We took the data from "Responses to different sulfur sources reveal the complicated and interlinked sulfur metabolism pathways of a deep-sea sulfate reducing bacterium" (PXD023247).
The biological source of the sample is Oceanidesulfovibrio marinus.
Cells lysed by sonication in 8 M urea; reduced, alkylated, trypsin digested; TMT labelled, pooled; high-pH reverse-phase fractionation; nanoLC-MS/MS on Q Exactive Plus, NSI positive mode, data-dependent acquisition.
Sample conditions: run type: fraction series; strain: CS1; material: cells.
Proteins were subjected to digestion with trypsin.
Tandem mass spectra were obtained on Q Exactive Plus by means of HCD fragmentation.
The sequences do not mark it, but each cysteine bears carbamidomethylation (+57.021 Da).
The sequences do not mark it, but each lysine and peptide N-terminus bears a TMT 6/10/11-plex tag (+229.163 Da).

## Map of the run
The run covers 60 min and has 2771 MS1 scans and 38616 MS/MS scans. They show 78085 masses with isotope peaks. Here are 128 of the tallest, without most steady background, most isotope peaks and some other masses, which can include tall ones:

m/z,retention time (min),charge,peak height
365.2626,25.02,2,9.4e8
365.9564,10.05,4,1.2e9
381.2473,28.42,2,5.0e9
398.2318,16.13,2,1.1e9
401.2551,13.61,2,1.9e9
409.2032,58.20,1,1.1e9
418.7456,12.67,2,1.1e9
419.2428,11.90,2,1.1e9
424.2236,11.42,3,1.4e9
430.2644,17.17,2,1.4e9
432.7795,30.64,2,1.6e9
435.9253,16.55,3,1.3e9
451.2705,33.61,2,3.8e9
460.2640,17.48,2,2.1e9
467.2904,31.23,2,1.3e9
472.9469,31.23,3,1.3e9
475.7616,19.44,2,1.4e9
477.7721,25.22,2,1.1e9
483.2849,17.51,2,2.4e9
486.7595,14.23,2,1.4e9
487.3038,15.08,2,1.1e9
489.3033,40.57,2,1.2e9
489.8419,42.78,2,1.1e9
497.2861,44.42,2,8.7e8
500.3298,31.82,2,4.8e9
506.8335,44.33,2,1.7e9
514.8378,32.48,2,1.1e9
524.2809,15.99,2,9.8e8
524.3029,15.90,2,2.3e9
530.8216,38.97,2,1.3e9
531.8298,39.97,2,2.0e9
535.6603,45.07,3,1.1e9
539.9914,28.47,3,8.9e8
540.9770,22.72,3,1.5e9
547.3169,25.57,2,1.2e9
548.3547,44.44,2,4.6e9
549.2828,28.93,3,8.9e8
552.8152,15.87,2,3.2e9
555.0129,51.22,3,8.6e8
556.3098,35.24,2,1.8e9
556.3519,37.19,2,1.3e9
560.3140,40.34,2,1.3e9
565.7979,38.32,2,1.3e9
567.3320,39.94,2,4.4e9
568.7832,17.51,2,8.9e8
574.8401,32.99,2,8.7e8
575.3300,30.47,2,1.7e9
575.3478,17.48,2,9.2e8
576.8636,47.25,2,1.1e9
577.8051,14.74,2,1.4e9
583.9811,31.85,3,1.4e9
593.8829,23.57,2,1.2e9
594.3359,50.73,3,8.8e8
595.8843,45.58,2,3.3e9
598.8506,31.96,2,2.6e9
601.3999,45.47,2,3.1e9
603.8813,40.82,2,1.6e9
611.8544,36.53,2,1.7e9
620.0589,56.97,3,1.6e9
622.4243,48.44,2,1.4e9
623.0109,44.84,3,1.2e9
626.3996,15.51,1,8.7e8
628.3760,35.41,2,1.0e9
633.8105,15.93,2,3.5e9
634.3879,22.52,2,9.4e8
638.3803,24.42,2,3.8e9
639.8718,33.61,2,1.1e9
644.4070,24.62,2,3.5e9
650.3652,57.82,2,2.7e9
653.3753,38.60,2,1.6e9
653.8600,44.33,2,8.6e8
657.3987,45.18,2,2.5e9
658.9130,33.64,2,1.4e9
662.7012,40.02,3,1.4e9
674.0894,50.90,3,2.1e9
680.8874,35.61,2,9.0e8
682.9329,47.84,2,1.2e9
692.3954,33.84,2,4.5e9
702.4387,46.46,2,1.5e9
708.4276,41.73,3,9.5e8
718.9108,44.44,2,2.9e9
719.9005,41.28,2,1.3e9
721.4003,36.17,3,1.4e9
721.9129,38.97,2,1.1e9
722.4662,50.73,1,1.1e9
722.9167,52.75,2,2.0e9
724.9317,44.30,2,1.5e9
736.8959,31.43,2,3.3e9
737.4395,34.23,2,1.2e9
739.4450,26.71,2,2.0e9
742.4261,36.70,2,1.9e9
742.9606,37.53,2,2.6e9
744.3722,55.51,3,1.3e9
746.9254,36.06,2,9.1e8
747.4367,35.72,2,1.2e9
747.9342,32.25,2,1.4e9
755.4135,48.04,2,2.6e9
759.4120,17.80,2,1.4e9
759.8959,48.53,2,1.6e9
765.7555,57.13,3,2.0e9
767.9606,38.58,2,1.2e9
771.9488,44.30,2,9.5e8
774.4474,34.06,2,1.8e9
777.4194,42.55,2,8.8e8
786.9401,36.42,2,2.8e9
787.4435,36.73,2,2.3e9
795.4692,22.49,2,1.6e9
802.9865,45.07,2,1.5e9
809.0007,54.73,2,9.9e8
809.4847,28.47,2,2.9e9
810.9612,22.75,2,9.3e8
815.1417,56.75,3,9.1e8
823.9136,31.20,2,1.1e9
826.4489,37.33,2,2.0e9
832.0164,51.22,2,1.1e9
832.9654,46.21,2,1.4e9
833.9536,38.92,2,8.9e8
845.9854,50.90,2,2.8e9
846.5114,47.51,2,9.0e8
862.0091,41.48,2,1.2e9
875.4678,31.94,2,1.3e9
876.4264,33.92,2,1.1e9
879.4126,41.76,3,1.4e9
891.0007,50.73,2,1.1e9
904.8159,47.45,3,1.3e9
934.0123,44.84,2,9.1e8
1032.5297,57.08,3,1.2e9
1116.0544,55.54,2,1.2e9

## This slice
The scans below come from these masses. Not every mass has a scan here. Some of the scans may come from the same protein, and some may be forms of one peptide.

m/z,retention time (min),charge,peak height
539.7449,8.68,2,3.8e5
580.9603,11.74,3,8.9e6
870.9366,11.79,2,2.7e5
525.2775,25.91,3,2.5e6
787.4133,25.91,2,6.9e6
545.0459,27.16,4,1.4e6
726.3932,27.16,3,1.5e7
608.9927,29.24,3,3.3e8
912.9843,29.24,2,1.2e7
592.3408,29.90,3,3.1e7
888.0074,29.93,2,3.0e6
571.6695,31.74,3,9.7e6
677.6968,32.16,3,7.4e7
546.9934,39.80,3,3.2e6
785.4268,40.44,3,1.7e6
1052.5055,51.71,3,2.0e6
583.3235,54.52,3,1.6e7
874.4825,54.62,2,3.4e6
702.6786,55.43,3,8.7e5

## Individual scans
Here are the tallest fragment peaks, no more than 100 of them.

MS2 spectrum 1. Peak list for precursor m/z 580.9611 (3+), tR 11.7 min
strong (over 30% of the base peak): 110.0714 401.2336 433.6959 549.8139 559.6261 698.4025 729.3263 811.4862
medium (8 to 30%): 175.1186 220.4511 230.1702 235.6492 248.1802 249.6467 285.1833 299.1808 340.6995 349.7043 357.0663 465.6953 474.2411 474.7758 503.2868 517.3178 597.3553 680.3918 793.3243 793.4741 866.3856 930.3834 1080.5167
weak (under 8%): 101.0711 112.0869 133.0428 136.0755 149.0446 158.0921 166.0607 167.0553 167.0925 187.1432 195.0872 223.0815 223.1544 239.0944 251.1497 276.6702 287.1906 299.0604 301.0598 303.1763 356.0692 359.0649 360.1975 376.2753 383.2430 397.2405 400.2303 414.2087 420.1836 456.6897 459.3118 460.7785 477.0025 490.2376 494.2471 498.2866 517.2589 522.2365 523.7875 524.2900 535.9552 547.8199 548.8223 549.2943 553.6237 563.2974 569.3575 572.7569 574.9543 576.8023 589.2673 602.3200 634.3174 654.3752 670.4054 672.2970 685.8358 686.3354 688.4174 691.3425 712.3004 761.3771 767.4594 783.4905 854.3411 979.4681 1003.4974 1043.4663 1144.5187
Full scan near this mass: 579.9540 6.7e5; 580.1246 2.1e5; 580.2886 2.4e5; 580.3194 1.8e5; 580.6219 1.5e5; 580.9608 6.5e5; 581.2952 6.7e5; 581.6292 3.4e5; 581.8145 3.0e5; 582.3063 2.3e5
Matches:
  GNPVTIHGM[Oxidation]DNGQR 99%
Protein: 4Fe-4S dicluster domain-containing protein (E8L03_08560, A0ABX6NFQ7)
Labelled peaks: 101.0711 -> immonium Q, 110.0714 -> immonium H, 112.0869 -> immonium R-NH3, 158.0921 -> y(1)-NH3, 167.0925 -> int HG-CO, 175.1186 -> y(1), 195.0872 -> int HG, 223.1544 -> int IH-CO, 230.1702 -> whole tag, 251.1497 -> int IH, 287.1906 -> b(1), 303.1763 -> y(2), 360.1975 -> y(3), 401.2336 -> b(2), 433.6959 -> y(8)-CH4SO²⁺, 456.6897 -> y(8)-H2O²⁺, 465.6953 -> y(8)²⁺, 474.2411 -> y(4), 474.7758 -> b(7)²⁺, 490.2376 -> y(9)-CH4SO²⁺, 498.2866 -> b(3), 503.2868 -> b(8)²⁺, 522.2365 -> y(9)²⁺, 559.6261 -> prec-CH4SO³⁺, 569.3575 -> a(4), 572.7569 -> y(10)²⁺, 574.9543 -> prec-H2O³⁺, 576.8023 -> b(9)²⁺, 589.2673 -> y(5), 597.3553 -> b(4), 634.3174 -> b(10)²⁺, 670.4054 -> a(5), 680.3918 -> b(5)-H2O, 691.3425 -> b(11)²⁺, 698.4025 -> b(5), 729.3263 -> y(7)-CH4SO, 783.4905 -> a(6), 793.3243 -> y(7), 793.4741 -> b(6)-H2O, 811.4862 -> b(6), 866.3856 -> y(8)-CH4SO, 930.3834 -> y(8), 979.4681 -> y(9)-CH4SO, 1043.4663 -> y(9), 1080.5167 -> y(10)-CH4SO, 1144.5187 -> y(10)

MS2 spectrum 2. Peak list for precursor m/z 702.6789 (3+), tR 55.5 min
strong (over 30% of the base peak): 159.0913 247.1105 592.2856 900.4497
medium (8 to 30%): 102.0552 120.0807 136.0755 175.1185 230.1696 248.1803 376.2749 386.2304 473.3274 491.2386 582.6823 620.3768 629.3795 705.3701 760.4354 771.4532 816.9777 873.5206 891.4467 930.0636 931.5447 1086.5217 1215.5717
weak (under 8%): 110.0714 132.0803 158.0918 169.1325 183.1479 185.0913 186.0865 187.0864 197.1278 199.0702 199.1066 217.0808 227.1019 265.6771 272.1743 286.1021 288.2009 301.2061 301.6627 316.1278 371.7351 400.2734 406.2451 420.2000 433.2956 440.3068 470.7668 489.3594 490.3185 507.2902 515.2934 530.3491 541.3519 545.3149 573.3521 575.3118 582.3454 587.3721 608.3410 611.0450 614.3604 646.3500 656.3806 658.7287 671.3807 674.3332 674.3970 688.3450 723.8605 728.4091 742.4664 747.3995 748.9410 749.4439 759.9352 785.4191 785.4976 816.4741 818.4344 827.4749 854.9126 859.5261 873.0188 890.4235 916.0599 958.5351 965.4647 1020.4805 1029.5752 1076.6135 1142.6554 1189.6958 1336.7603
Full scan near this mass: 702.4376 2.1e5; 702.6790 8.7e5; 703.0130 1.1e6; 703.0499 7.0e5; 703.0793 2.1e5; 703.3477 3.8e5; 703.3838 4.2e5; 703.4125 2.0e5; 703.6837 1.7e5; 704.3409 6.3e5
Matches:
  PITDEDWEWLTANMR 50%
  PLTDEDWEWLTANMR 50%
Protein: 4Fe-4S dicluster domain-containing protein (E8L03_08560, A0ABX6NFQ7)
Labelled peaks for the first candidate: 102.0552 -> immonium E, 158.0918 -> y(1)-NH3, 159.0913 -> immonium W, 175.1185 -> y(1), 230.1696 -> whole tag, 420.2000 -> y(3), 440.3068 -> b(2), 491.2386 -> y(4), 541.3519 -> b(3), 592.2856 -> y(5), 656.3806 -> b(4), 688.3450 -> y(6)-NH3, 705.3701 -> y(6), 785.4191 -> b(5), 891.4467 -> y(7), 900.4497 -> b(6), 1020.4805 -> y(8), 1086.5217 -> b(7), 1215.5717 -> b(8)

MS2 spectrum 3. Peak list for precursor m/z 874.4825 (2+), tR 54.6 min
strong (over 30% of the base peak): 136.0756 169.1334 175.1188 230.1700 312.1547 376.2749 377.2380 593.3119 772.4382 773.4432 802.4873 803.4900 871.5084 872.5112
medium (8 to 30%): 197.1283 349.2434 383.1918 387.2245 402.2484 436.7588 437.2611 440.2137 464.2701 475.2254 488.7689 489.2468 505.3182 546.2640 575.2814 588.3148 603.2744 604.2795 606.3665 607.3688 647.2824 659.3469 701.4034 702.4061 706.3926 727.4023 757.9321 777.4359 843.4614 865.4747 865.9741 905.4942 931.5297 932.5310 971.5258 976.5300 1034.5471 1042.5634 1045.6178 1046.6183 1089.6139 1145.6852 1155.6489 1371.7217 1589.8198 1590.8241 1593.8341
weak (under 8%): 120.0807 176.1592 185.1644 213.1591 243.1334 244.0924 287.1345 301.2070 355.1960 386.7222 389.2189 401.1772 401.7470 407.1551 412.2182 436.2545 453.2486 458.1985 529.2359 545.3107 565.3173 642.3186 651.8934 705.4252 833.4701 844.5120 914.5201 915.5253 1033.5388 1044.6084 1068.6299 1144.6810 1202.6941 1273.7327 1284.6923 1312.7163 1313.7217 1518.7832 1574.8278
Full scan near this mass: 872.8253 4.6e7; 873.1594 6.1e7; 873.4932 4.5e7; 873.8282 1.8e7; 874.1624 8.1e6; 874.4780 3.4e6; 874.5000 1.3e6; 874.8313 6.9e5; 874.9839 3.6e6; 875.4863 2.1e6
Matches:
  FSELAQAILAGNER 99%
Protein: Uncharacterized protein (E8L03_19770, A0ABX6NK11)
Labelled peaks: 120.0807 -> immonium F, 175.1188 -> y(1), 230.1700 -> whole tag, 287.1345 -> y(2)-NH3, 349.2434 -> a(1), 377.2380 -> b(1), 386.7222 -> y(7)²⁺, 401.1772 -> y(3)-NH3, 458.1985 -> y(4)-NH3, 464.2701 -> b(2), 475.2254 -> y(4), 529.2359 -> y(5)-NH3, 546.2640 -> y(5), 565.3173 -> a(3), 593.3119 -> b(3), 642.3186 -> y(6)-NH3, 659.3469 -> y(6), 706.3926 -> b(4), 772.4382 -> y(7), 777.4359 -> b(5), 843.4614 -> y(8), 865.4747 -> prec-H2O²⁺, 865.9741 -> prec-NH3²⁺, 905.4942 -> b(6), 971.5258 -> y(9), 976.5300 -> b(7), 1042.5634 -> y(10), 1089.6139 -> b(8), 1155.6489 -> y(11), 1202.6941 -> b(9), 1273.7327 -> b(10), 1284.6923 -> y(12), 1313.7217 -> b(11)-NH3, 1371.7217 -> y(13)

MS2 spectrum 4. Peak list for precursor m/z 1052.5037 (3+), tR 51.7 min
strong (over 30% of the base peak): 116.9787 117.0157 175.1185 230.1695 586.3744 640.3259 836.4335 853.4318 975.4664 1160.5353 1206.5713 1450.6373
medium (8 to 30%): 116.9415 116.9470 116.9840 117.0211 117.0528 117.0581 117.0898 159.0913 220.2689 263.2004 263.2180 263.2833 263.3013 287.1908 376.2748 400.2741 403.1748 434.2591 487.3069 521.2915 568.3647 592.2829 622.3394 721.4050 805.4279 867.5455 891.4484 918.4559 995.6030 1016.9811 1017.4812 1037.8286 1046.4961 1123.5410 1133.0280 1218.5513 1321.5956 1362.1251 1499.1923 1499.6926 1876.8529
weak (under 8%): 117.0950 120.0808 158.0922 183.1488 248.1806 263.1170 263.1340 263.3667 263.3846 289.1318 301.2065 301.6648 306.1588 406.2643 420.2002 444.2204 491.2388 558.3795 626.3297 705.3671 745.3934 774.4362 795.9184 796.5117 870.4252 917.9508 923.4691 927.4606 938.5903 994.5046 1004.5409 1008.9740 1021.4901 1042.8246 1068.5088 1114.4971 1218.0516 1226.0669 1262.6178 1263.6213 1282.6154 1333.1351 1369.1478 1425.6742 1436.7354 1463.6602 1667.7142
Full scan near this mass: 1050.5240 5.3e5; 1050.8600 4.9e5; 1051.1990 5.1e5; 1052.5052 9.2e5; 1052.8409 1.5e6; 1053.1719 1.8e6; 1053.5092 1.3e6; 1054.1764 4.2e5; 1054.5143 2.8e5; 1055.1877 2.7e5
Matches:
  GFSTVDSAERPITDEDWEWLTANMR 50%
  GFSTVDSAERPLTDEDWEWLTANMR 50%
Protein: 4Fe-4S dicluster domain-containing protein (E8L03_08560, A0ABX6NFQ7)
Labelled peaks for the first candidate: 120.0808 -> immonium F, 158.0922 -> y(1)-NH3, 159.0913 -> immonium W, 175.1185 -> y(1), 230.1695 -> whole tag, 287.1908 -> b(1), 289.1318 -> y(2)-NH3, 306.1588 -> y(2), 403.1748 -> y(3)-NH3, 406.2643 -> a(2), 420.2002 -> y(3), 434.2591 -> b(2), 444.2204 -> int SAER, 491.2388 -> y(4), 521.2915 -> b(3), 592.2829 -> y(5), 622.3394 -> b(4), 640.3259 -> b(10)²⁺, 705.3671 -> y(6), 721.4050 -> b(5), 745.3934 -> b(12)²⁺, 795.9184 -> b(13)²⁺, 836.4335 -> b(6), 853.4318 -> b(14)²⁺, 891.4484 -> y(7), 917.9508 -> b(15)²⁺, 918.4559 -> b(15)²⁺ iso1, 923.4691 -> b(7), 975.4664 -> b(16)²⁺, 994.5046 -> b(8), 1016.9811 -> y(16)²⁺, 1017.4812 -> y(16)²⁺ iso1, 1046.4961 -> prec-H2O³⁺, 1068.5088 -> b(17)²⁺, 1123.5410 -> b(9), 1133.0280 -> b(18)²⁺, 1160.5353 -> y(19)²⁺, 1206.5713 -> y(9), 1218.0516 -> y(20)²⁺, 1218.5513 -> y(20)²⁺ iso1, 1226.0669 -> b(19)²⁺, 1262.6178 -> b(10)-NH3, 1263.6213 -> b(10)-NH3 iso1, 1282.6154 -> b(20)²⁺, 1321.5956 -> y(10), 1333.1351 -> b(21)²⁺, 1425.6742 -> b(23)²⁺, 1450.6373 -> y(11), 1876.8529 -> y(15)

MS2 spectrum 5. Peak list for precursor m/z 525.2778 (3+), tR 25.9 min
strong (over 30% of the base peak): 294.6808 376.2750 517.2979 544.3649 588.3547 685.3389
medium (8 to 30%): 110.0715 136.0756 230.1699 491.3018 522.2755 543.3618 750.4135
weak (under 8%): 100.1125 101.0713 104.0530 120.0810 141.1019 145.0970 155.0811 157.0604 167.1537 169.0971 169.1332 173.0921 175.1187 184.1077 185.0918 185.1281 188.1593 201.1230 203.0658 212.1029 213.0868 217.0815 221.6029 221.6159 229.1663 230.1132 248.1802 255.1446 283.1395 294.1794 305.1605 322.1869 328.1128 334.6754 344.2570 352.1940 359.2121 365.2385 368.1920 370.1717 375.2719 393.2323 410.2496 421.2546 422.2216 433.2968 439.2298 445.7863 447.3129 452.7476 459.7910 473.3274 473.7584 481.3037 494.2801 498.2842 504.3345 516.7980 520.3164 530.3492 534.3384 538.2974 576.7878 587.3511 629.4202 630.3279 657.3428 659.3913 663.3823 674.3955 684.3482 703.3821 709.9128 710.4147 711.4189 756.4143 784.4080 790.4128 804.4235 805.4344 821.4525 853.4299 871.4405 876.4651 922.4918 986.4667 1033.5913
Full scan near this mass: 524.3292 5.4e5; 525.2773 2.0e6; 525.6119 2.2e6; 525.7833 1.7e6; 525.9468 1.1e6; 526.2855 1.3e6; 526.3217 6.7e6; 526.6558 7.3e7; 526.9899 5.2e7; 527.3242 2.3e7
Matches:
  YEYVSDPDK 99%
Protein: 4Fe-4S dicluster domain-containing protein (E8L03_08560, A0ABX6NFQ7)
Labelled peaks: 136.0756 -> immonium Y, 230.1699 -> whole tag, 294.6808 -> y(3)²⁺, 328.1128 -> int DPD, 352.1940 -> y(4)²⁺, 365.2385 -> a(1), 376.2750 -> y(1), 393.2323 -> b(1), 491.3018 -> y(2), 494.2801 -> a(2), 522.2755 -> b(2), 588.3547 -> y(3), 657.3428 -> a(3), 685.3389 -> b(3), 703.3821 -> y(4), 756.4143 -> a(4), 784.4080 -> b(4), 790.4128 -> y(5), 853.4299 -> b(5)-H2O, 871.4405 -> b(5), 986.4667 -> b(6)

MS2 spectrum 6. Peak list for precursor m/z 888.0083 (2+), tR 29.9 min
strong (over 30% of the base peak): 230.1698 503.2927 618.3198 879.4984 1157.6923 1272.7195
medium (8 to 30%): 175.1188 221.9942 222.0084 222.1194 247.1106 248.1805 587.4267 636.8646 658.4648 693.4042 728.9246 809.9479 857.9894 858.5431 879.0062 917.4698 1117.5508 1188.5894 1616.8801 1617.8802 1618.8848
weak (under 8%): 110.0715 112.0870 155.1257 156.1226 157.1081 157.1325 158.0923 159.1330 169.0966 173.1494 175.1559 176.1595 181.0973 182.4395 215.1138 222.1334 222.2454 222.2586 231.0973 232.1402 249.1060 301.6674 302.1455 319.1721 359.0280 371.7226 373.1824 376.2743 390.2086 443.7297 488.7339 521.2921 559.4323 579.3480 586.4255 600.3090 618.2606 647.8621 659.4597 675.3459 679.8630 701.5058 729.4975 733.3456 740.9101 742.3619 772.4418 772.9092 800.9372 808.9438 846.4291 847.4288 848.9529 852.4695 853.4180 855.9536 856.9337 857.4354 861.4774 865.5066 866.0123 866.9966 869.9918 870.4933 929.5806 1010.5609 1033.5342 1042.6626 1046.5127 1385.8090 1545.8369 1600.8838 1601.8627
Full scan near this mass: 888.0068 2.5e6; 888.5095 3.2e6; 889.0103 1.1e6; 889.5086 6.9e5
Matches:
  KAAEAIDDLASGR 99%
Protein: 4Fe-4S dicluster domain-containing protein (E8L03_08560, A0ABX6NFQ7)
Labelled peaks: 112.0870 -> immonium R-NH3, 157.1081 -> y(1)-H2O, 158.0923 -> y(1)-NH3, 175.1188 -> y(1), 215.1138 -> y(2)-NH3, 230.1698 -> whole tag, 232.1402 -> y(2), 302.1455 -> y(3)-NH3, 319.1721 -> y(3), 373.1824 -> y(4)-NH3, 390.2086 -> y(4), 503.2927 -> y(5), 559.4323 -> a(1), 579.3480 -> b(7)²⁺, 587.4267 -> b(1), 600.3090 -> y(6)-H2O, 618.3198 -> y(6), 636.8646 -> b(8)²⁺, 658.4648 -> b(2), 693.4042 -> b(9)²⁺, 701.5058 -> a(3), 728.9246 -> b(10)²⁺, 729.4975 -> b(3), 733.3456 -> y(7), 772.4418 -> b(11)²⁺, 846.4291 -> y(8), 847.4288 -> y(8) iso1, 858.5431 -> b(4), 879.0062 -> prec-H2O²⁺, 879.4984 -> prec-NH3²⁺, 917.4698 -> y(9), 929.5806 -> b(5), 1042.6626 -> b(6), 1046.5127 -> y(10), 1117.5508 -> y(11), 1157.6923 -> b(7), 1188.5894 -> y(12), 1272.7195 -> b(8), 1385.8090 -> b(9), 1600.8838 -> b(12)

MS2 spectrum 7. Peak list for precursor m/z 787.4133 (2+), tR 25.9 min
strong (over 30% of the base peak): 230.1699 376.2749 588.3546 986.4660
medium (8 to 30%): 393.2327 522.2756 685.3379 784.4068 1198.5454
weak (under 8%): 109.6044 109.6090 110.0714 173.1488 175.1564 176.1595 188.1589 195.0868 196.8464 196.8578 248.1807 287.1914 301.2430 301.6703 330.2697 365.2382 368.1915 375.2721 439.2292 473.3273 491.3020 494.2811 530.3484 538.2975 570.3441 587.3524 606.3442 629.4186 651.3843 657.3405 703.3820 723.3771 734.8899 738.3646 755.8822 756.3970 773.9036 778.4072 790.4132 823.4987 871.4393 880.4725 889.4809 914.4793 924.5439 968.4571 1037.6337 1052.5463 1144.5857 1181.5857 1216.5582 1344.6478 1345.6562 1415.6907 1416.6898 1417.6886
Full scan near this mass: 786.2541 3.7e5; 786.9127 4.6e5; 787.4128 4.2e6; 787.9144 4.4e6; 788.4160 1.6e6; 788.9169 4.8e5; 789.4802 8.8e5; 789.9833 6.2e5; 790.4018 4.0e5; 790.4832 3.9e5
Same neutral mass as scan 5, in a different charge state and at about the same time. Recurring here: that scan's b(4), b(5), b(6), y(1), y(2), y(3), y(4) and y(5).
Matches:
  YEYVSDPDK 99%
Protein: 4Fe-4S dicluster domain-containing protein (E8L03_08560, A0ABX6NFQ7)
Labelled peaks: 230.1699 -> whole tag, 365.2382 -> a(1), 376.2749 -> y(1), 393.2327 -> b(1), 491.3020 -> y(2), 494.2811 -> a(2), 522.2756 -> b(2), 570.3441 -> y(3)-H2O, 588.3546 -> y(3), 657.3405 -> a(3), 685.3379 -> b(3), 703.3820 -> y(4), 778.4072 -> prec-H2O²⁺, 784.4068 -> b(4), 790.4132 -> y(5), 871.4393 -> b(5), 889.4809 -> y(6), 968.4571 -> b(6)-H2O, 986.4660 -> b(6), 1052.5463 -> y(7), 1181.5857 -> y(8), 1198.5454 -> b(8)

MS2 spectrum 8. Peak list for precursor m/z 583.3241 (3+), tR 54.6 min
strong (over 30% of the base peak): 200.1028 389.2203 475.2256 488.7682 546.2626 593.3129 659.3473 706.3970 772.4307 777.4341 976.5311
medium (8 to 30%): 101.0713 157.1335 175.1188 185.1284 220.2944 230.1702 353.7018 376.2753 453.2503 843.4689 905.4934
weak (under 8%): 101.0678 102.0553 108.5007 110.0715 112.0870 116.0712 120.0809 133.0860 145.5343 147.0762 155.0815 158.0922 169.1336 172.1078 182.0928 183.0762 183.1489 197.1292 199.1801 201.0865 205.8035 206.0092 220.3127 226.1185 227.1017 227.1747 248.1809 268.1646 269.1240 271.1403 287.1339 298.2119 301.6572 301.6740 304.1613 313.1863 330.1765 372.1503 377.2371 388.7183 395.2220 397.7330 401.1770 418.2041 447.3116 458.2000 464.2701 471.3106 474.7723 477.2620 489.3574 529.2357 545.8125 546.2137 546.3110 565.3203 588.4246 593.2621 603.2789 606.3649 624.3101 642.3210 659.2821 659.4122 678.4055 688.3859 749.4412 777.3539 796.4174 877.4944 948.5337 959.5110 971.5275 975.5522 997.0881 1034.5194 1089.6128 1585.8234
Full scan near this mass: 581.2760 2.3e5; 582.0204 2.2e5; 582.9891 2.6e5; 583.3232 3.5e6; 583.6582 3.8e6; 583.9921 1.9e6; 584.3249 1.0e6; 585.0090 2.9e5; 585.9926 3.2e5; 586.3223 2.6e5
Same neutral mass as scan 3, in a different charge state and at about the same time. Recurring here: that scan's b(8), y(1), y(4), y(5), y(6), y(7), y(8) and y(9).
Matches:
  FSELAQAILAGNER 99%
Protein: Uncharacterized protein (E8L03_19770, A0ABX6NK11)
Labelled peaks: 101.0713 -> immonium Q, 102.0553 -> immonium E, 112.0870 -> immonium R-NH3, 120.0809 -> immonium F, 157.1335 -> int LA-CO, 158.0922 -> y(1)-NH3, 172.1078 -> int AQ-CO, 175.1188 -> y(1), 185.1284 -> int LA, 199.1801 -> int IL-CO, 200.1028 -> int AQ, 227.1747 -> int IL, 230.1702 -> whole tag, 271.1403 -> int AQA, 287.1339 -> y(2)-NH3, 298.2119 -> int AIL, 304.1613 -> y(2), 313.1863 -> int LAQ, 330.1765 -> y(6)²⁺, 372.1503 -> int AGNE, 377.2371 -> b(1), 401.1770 -> y(3)-NH3, 418.2041 -> y(3), 458.2000 -> y(4)-NH3, 464.2701 -> b(2), 475.2256 -> y(4), 477.2620 -> y(9)-H2O²⁺, 529.2357 -> y(5)-NH3, 546.2626 -> y(5), 565.3203 -> a(3), 593.3129 -> b(3), 642.3210 -> y(6)-NH3, 659.3473 -> y(6), 678.4055 -> a(4), 688.3859 -> b(4)-H2O, 706.3970 -> b(4), 749.4412 -> a(5), 772.4307 -> y(7), 777.4341 -> b(5), 843.4689 -> y(8), 877.4944 -> a(6), 905.4934 -> b(6), 948.5337 -> a(7), 959.5110 -> b(7)-NH3, 971.5275 -> y(9), 976.5311 -> b(7), 1089.6128 -> b(8)

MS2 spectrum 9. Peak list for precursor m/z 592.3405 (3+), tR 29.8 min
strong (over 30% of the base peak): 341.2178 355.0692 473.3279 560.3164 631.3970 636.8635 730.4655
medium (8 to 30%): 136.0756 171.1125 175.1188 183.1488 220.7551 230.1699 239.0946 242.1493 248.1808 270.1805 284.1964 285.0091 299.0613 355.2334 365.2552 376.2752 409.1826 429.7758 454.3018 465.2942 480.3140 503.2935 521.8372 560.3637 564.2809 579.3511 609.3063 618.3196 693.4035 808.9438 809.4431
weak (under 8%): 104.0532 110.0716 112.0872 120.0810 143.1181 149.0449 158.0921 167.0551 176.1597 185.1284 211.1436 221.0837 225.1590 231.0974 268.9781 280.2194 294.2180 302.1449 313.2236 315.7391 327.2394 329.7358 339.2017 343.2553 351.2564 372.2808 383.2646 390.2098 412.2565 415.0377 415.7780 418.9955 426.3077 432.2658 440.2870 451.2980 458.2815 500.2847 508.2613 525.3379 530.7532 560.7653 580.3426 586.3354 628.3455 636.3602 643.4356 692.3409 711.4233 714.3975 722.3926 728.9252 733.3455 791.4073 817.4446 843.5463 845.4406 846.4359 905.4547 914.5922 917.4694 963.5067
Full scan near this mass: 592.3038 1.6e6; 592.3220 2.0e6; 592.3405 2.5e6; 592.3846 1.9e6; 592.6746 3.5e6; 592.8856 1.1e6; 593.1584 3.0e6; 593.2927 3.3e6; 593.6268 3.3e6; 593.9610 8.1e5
The same neutral mass as scan 6, at another charge and at about the same time. Shared peaks include that scan's b(10)²⁺, y(1), y(4), y(5), y(6), y(7), y(8) and y(9).
Matches:
  KAAEAIDDLASGR 99%
Protein: 4Fe-4S dicluster domain-containing protein (E8L03_08560, A0ABX6NFQ7)
Labelled peaks: 112.0872 -> immonium R-NH3, 158.0921 -> y(1)-NH3, 175.1188 -> y(1), 230.1699 -> whole tag, 294.2180 -> b(1)²⁺, 302.1449 -> y(3)-NH3, 329.7358 -> b(2)²⁺, 365.2552 -> b(3)²⁺, 390.2098 -> y(4), 429.7758 -> b(4)²⁺, 465.2942 -> b(5)²⁺, 503.2935 -> y(5), 521.8372 -> b(6)²⁺, 579.3511 -> b(7)²⁺, 586.3354 -> prec-H2O³⁺, 618.3196 -> y(6), 628.3455 -> b(8)-NH3²⁺, 636.8635 -> b(8)²⁺, 693.4035 -> b(9)²⁺, 728.9252 -> b(10)²⁺, 733.3455 -> y(7), 846.4359 -> y(8), 917.4694 -> y(9)
Likely interfering peptide: DYTISNYQLM[Oxidation]ER (3+, m/z 593.29): 508.2613 -> b(2), 564.2809 -> y(4), 609.3063 -> b(3), 692.3409 -> y(5), 722.3926 -> b(4)

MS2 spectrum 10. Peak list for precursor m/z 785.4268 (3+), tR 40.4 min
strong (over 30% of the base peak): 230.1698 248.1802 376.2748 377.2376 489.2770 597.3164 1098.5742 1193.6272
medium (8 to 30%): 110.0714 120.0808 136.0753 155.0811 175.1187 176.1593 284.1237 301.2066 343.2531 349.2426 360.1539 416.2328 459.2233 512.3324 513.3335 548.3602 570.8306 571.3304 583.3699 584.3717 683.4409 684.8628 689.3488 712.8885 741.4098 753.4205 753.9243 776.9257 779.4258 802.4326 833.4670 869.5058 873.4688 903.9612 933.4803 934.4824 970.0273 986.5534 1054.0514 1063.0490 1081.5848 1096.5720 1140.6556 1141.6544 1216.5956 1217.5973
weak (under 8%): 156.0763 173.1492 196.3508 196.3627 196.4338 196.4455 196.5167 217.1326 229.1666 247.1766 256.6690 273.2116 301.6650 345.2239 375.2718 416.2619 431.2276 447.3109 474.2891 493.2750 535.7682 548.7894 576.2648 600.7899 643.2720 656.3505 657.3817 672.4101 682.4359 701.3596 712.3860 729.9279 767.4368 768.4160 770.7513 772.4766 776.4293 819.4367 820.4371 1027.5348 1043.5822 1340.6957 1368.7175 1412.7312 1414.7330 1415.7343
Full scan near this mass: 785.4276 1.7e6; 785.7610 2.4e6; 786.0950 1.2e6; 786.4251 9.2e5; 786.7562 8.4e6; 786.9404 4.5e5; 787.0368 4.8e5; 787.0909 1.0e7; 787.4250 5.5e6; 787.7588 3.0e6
Matches: not identified

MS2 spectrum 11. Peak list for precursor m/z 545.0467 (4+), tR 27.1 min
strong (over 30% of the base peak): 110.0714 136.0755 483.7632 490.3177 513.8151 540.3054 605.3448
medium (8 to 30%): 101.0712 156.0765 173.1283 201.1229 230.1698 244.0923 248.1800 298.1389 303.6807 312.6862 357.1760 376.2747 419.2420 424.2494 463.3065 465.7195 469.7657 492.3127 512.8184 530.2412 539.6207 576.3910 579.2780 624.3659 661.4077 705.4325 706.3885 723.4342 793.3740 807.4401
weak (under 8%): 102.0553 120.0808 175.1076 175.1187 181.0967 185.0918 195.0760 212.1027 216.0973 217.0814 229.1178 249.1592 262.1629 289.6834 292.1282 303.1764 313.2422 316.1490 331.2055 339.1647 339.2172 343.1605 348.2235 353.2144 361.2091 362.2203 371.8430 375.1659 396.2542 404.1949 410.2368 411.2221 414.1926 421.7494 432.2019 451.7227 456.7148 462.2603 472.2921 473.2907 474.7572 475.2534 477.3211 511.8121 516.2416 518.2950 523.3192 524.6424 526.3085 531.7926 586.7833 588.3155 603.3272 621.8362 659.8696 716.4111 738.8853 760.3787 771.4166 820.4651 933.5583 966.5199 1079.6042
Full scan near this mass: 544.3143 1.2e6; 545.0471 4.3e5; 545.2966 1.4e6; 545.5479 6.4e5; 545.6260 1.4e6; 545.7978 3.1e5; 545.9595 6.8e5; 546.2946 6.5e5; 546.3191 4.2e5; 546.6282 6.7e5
Matches:
  GHVTVNELYQTTDNK 99%
Protein: 4Fe-4S dicluster domain-containing protein (E8L03_08560, A0ABX6NFQ7)
Labelled peaks: 101.0712 -> immonium Q, 102.0553 -> immonium E, 110.0714 -> immonium H, 136.0755 -> immonium Y, 173.1283 -> int VT-CO, 201.1229 -> int VT, 216.0973 -> int NE-CO, 217.0814 -> int TD, 230.1698 -> whole tag, 244.0923 -> int NE, 262.1629 -> b(3)²⁺, 292.1282 -> int YQ, 303.1764 -> y(3)²⁺, 303.6807 -> b(4)-H2O²⁺, 312.6862 -> b(4)²⁺, 339.1647 -> int NEL-H2O, 343.1605 -> int VNE, 353.2144 -> b(5)-H2O²⁺, 357.1760 -> int NEL, 362.2203 -> b(5)²⁺, 376.2747 -> y(1), 396.2542 -> a(2), 410.2368 -> b(6)-H2O²⁺, 419.2420 -> b(6)²⁺, 424.2494 -> b(2), 473.2907 -> y(2)-NH3, 474.7572 -> b(7)-H2O²⁺, 475.2534 -> b(7)-NH3²⁺, 483.7632 -> b(7)²⁺, 490.3177 -> y(2), 523.3192 -> b(3), 531.7926 -> b(8)-NH3²⁺, 540.3054 -> b(8)²⁺, 588.3155 -> y(3)-NH3, 605.3448 -> y(3), 621.8362 -> b(9)²⁺, 624.3659 -> b(4), 706.3885 -> y(4), 723.4342 -> b(5), 807.4401 -> y(5), 966.5199 -> b(7), 1079.6042 -> b(8)

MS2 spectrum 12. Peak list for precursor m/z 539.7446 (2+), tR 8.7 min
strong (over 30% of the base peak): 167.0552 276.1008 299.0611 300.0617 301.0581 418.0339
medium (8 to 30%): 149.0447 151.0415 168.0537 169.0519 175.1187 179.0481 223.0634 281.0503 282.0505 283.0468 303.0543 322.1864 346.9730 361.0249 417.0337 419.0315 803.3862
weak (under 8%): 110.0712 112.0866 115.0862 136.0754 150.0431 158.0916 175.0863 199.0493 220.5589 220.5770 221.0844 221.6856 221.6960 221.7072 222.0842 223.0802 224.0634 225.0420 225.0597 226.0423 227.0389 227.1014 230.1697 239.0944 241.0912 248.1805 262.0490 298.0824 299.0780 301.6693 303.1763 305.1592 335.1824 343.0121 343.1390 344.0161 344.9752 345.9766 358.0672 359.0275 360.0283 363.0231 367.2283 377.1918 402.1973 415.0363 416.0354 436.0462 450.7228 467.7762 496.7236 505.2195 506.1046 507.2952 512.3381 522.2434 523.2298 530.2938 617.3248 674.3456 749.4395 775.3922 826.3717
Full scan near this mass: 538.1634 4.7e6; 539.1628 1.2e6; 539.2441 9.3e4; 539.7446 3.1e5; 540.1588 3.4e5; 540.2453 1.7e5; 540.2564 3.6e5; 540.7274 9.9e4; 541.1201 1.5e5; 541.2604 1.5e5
Matches:
  HYSGEPC 75%
Protein: Uncharacterized protein (E8L03_19770, A0ABX6NK11), if the peptide is right
Labelled peaks: 110.0712 -> immonium H, 136.0754 -> immonium Y, 179.0481 -> y(1), 230.1697 -> whole tag, 276.1008 -> y(2), 367.2283 -> b(1), 402.1973 -> b(5)²⁺, 450.7228 -> b(6)²⁺, 530.2938 -> b(2), 617.3248 -> b(3), 674.3456 -> b(4), 775.3922 -> a(5), 803.3862 -> b(5)

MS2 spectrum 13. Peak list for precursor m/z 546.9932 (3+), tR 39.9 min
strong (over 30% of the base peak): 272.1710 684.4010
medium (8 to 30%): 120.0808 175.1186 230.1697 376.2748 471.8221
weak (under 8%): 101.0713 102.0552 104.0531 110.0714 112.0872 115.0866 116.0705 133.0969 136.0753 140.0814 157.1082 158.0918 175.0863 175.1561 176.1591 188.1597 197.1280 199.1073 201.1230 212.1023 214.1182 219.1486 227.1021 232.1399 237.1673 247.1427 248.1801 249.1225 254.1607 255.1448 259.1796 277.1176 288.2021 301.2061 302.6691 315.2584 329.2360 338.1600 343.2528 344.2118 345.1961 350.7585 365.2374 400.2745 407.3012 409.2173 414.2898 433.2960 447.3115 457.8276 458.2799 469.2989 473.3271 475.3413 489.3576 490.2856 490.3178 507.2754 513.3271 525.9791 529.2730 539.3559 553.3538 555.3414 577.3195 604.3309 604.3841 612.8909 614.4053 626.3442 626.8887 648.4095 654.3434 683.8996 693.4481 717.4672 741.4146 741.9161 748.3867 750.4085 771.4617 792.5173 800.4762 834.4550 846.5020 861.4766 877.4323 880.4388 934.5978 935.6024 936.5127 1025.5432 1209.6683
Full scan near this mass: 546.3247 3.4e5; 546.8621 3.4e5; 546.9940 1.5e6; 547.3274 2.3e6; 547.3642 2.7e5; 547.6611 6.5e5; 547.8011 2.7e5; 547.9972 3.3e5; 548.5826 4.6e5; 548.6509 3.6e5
Matches:
  IKLEYFDPR 95%
Protein: 4Fe-4S dicluster domain-containing protein (E8L03_08560, A0ABX6NFQ7)
Labelled peaks: 102.0552 -> immonium E, 112.0872 -> immonium R-NH3, 120.0808 -> immonium F, 136.0753 -> immonium Y, 157.1082 -> y(1)-H2O, 158.0918 -> y(1)-NH3, 175.1186 -> y(1), 230.1697 -> whole tag, 254.1607 -> y(2)-H2O, 255.1448 -> y(2)-NH3, 272.1710 -> y(2), 315.2584 -> a(1), 343.2528 -> b(1), 350.7585 -> b(2)²⁺, 407.3012 -> b(3)²⁺, 471.8221 -> b(4)²⁺, 553.3538 -> b(5)²⁺, 626.8887 -> b(6)²⁺, 684.4010 -> b(7)²⁺

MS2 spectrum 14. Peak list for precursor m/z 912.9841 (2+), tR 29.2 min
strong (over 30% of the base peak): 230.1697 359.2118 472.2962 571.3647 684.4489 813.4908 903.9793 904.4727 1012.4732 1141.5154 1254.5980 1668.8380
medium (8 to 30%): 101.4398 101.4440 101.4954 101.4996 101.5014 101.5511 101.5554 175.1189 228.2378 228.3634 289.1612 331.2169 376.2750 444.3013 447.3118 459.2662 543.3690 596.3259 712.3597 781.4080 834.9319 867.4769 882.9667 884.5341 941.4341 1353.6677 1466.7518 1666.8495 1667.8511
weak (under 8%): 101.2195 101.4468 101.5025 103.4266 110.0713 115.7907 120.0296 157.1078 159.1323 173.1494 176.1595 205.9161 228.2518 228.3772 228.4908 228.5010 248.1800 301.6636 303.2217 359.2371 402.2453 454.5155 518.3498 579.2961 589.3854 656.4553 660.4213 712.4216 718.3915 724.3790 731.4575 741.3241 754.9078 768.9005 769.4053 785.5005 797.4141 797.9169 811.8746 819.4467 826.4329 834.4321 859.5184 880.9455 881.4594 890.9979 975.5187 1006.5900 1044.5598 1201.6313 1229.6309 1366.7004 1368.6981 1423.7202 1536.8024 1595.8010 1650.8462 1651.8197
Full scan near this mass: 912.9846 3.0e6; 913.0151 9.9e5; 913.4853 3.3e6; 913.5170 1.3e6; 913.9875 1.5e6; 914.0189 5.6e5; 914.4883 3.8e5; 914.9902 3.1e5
Matches:
  ELVIEACGQHGLGGR 99%
Protein: 4Fe-4S dicluster domain-containing protein (E8L03_08560, A0ABX6NFQ7)
Labelled peaks: 110.0713 -> immonium H, 157.1078 -> y(1)-H2O, 175.1189 -> y(1), 230.1697 -> whole tag, 289.1612 -> y(3), 331.2169 -> a(1), 359.2118 -> b(1), 402.2453 -> y(4), 444.3013 -> a(2), 459.2662 -> y(5), 472.2962 -> b(2), 543.3690 -> a(3), 571.3647 -> b(3), 579.2961 -> y(6)-NH3, 596.3259 -> y(6), 656.4553 -> a(4), 684.4489 -> b(4), 712.3597 -> b(11)²⁺, 724.3790 -> y(7), 768.9005 -> b(12)²⁺, 769.4053 -> b(12)²⁺ iso1, 781.4080 -> y(8), 785.5005 -> a(5), 797.4141 -> b(13)²⁺, 797.9169 -> b(13)²⁺ iso1, 813.4908 -> b(5), 884.5341 -> b(6), 903.9793 -> prec-H2O²⁺, 904.4727 -> prec-NH3²⁺, 941.4341 -> y(9), 1012.4732 -> y(10), 1044.5598 -> b(7), 1141.5154 -> y(11), 1229.6309 -> b(9), 1254.5980 -> y(12), 1353.6677 -> y(13), 1366.7004 -> b(10), 1423.7202 -> b(11), 1466.7518 -> y(14), 1536.8024 -> b(12), 1650.8462 -> b(14)

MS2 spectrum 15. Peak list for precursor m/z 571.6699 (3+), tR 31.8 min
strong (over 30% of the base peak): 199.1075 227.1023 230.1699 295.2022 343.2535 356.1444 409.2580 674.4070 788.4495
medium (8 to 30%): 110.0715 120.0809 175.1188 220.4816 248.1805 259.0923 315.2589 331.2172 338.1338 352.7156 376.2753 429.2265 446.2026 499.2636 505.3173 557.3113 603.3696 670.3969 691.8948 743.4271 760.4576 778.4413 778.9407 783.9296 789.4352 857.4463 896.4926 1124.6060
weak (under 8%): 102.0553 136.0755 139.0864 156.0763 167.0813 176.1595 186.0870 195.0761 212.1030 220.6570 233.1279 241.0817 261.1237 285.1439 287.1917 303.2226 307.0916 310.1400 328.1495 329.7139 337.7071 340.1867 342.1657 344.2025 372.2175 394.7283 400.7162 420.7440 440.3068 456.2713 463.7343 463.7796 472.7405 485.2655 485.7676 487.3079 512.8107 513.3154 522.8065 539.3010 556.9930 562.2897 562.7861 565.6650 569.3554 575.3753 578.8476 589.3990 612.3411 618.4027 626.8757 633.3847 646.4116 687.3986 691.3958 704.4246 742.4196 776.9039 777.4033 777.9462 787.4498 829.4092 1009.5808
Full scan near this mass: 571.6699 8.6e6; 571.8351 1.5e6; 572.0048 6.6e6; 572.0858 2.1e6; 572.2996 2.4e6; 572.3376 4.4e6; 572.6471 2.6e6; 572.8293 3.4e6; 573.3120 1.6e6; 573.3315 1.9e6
Matches:
  TPELPELN[Deamidated]GKR 99%
Protein: 4Fe-4S dicluster domain-containing protein (E8L03_08560, A0ABX6NFQ7)
Labelled peaks: 102.0553 -> immonium E, 175.1188 -> y(1), 230.1699 -> whole tag, 295.2022 -> y(3)²⁺, 303.2226 -> a(1), 331.2172 -> b(1), 340.1867 -> int PEL, 344.2025 -> y(4)-NH3²⁺, 352.7156 -> y(4)²⁺, 409.2580 -> y(5)²⁺, 539.3010 -> b(3)-H2O, 557.3113 -> b(3), 565.6650 -> prec-H2O³⁺, 578.8476 -> y(8)²⁺, 589.3990 -> y(3), 670.3969 -> b(4), 687.3986 -> y(4)-NH3, 691.8948 -> y(10)²⁺, 704.4246 -> y(4), 896.4926 -> b(6), 1009.5808 -> b(7), 1124.6060 -> b(8)

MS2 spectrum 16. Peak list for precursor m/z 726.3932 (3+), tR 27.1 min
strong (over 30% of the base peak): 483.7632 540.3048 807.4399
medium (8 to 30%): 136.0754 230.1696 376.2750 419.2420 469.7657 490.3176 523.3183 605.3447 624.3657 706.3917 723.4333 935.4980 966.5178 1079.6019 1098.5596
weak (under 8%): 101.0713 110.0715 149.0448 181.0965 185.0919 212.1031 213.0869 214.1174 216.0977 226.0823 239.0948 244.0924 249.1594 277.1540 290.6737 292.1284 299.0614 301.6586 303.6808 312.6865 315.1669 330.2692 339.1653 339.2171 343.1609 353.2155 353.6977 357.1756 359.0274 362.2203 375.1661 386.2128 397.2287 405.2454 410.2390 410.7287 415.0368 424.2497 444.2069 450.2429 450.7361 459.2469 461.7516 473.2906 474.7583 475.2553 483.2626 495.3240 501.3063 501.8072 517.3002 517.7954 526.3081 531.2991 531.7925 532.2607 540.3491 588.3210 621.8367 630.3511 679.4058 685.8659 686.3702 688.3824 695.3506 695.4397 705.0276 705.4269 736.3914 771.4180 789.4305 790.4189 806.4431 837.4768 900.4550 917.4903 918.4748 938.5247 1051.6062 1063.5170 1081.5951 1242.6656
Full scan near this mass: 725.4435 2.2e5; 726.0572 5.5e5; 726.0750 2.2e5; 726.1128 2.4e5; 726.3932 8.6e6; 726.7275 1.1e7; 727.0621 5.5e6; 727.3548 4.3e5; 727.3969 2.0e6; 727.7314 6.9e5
The same neutral mass as scan 11, in a different charge state and at about the same time. Shared peaks include scan 11's b(8), b(8)²⁺, b(9)²⁺, y(1), y(2), y(3), y(4) and y(5).
Matches:
  GHVTVNELYQTTDNK 99%
Protein: 4Fe-4S dicluster domain-containing protein (E8L03_08560, A0ABX6NFQ7)
Labelled peaks: 101.0713 -> immonium Q, 110.0715 -> immonium H, 136.0754 -> immonium Y, 214.1174 -> int VN, 216.0977 -> int NE-CO, 226.0823 -> int NE-H2O, 230.1696 -> whole tag, 244.0924 -> int NE, 249.1594 -> int LY-CO, 277.1540 -> int LY, 292.1284 -> int YQ, 303.6808 -> b(4)-H2O²⁺, 312.6865 -> b(4)²⁺, 315.1669 -> int TVN, 339.1653 -> int NEL-H2O, 343.1609 -> int VNE, 353.2155 -> b(5)-H2O²⁺, 353.6977 -> y(4)²⁺, 357.1756 -> int NEL, 362.2203 -> b(5)²⁺, 376.2750 -> y(1), 410.2390 -> b(6)-H2O²⁺, 410.7287 -> b(6)-NH3²⁺, 419.2420 -> b(6)²⁺, 424.2497 -> b(2), 444.2069 -> int TVNE, 459.2469 -> y(6)-H2O²⁺, 473.2906 -> y(2)-NH3, 474.7583 -> b(7)-H2O²⁺, 475.2553 -> b(7)-H2O²⁺ iso1, 483.7632 -> b(7)²⁺, 490.3176 -> y(2), 495.3240 -> a(3), 523.3183 -> b(3), 531.2991 -> b(8)-H2O²⁺, 531.7925 -> b(8)-NH3²⁺, 540.3048 -> b(8)²⁺, 588.3210 -> y(3)-NH3, 605.3447 -> y(3), 621.8367 -> b(9)²⁺, 624.3657 -> b(4), 685.8659 -> b(10)²⁺, 686.3702 -> b(10)²⁺ iso1, 688.3824 -> y(4)-H2O, 695.4397 -> a(5), 705.4269 -> b(5)-H2O, 706.3917 -> y(4), 723.4333 -> b(5), 736.3914 -> b(11)²⁺, 789.4305 -> y(5)-H2O, 790.4189 -> y(5)-NH3, 807.4399 -> y(5), 837.4768 -> b(6), 917.4903 -> y(6)-H2O, 918.4748 -> y(6)-NH3, 935.4980 -> y(6), 938.5247 -> a(7), 966.5178 -> b(7), 1051.6062 -> a(8), 1079.6019 -> b(8), 1098.5596 -> y(7), 1242.6656 -> b(9)

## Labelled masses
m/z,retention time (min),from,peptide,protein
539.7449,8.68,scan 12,HYSGEPC (uncertain),"Uncharacterized protein (A0ABX6NK11), if the peptide is right"
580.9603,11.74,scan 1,GNPVTIHGM[Oxidation]DNGQR,4Fe-4S dicluster domain-containing protein (A0ABX6NFQ7)
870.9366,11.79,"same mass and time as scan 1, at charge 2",GNPVTIHGM[Oxidation]DNGQR,4Fe-4S dicluster domain-containing protein (A0ABX6NFQ7)
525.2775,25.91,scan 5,YEYVSDPDK,4Fe-4S dicluster domain-containing protein (A0ABX6NFQ7)
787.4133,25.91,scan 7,YEYVSDPDK,4Fe-4S dicluster domain-containing protein (A0ABX6NFQ7)
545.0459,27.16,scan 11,GHVTVNELYQTTDNK,4Fe-4S dicluster domain-containing protein (A0ABX6NFQ7)
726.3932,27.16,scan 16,GHVTVNELYQTTDNK,4Fe-4S dicluster domain-containing protein (A0ABX6NFQ7)
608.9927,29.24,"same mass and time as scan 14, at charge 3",ELVIEACGQHGLGGR,4Fe-4S dicluster domain-containing protein (A0ABX6NFQ7)
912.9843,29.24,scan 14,ELVIEACGQHGLGGR,4Fe-4S dicluster domain-containing protein (A0ABX6NFQ7)
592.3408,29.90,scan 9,KAAEAIDDLASGR,4Fe-4S dicluster domain-containing protein (A0ABX6NFQ7)
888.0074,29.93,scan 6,KAAEAIDDLASGR,4Fe-4S dicluster domain-containing protein (A0ABX6NFQ7)
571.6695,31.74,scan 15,TPELPELN[Deamidated]GKR,4Fe-4S dicluster domain-containing protein (A0ABX6NFQ7)
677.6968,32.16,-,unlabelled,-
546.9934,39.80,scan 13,IKLEYFDPR,4Fe-4S dicluster domain-containing protein (A0ABX6NFQ7)
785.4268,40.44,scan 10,unlabelled,-
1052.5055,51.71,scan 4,GFSTVDSAERPITDEDWEWLTANMR (I or L uncertain),4Fe-4S dicluster domain-containing protein (A0ABX6NFQ7)
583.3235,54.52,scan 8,FSELAQAILAGNER,Uncharacterized protein (A0ABX6NK11)
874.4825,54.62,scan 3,FSELAQAILAGNER,Uncharacterized protein (A0ABX6NK11)
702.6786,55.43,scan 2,PITDEDWEWLTANMR (I or L uncertain),4Fe-4S dicluster domain-containing protein (A0ABX6NFQ7)

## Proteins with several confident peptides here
- Scans 1, 2, 4, 5, 6, 7, 9, 11, 13, 14, 15 and 16: 9 peptides of 4Fe-4S dicluster domain-containing protein (E8L03_08560, A0ABX6NFQ7). These scans cover residues 2-15, 35-49, 197-221, 389-399, 624-638, 660-672, 687-695 and 740-748 of its 773 residues.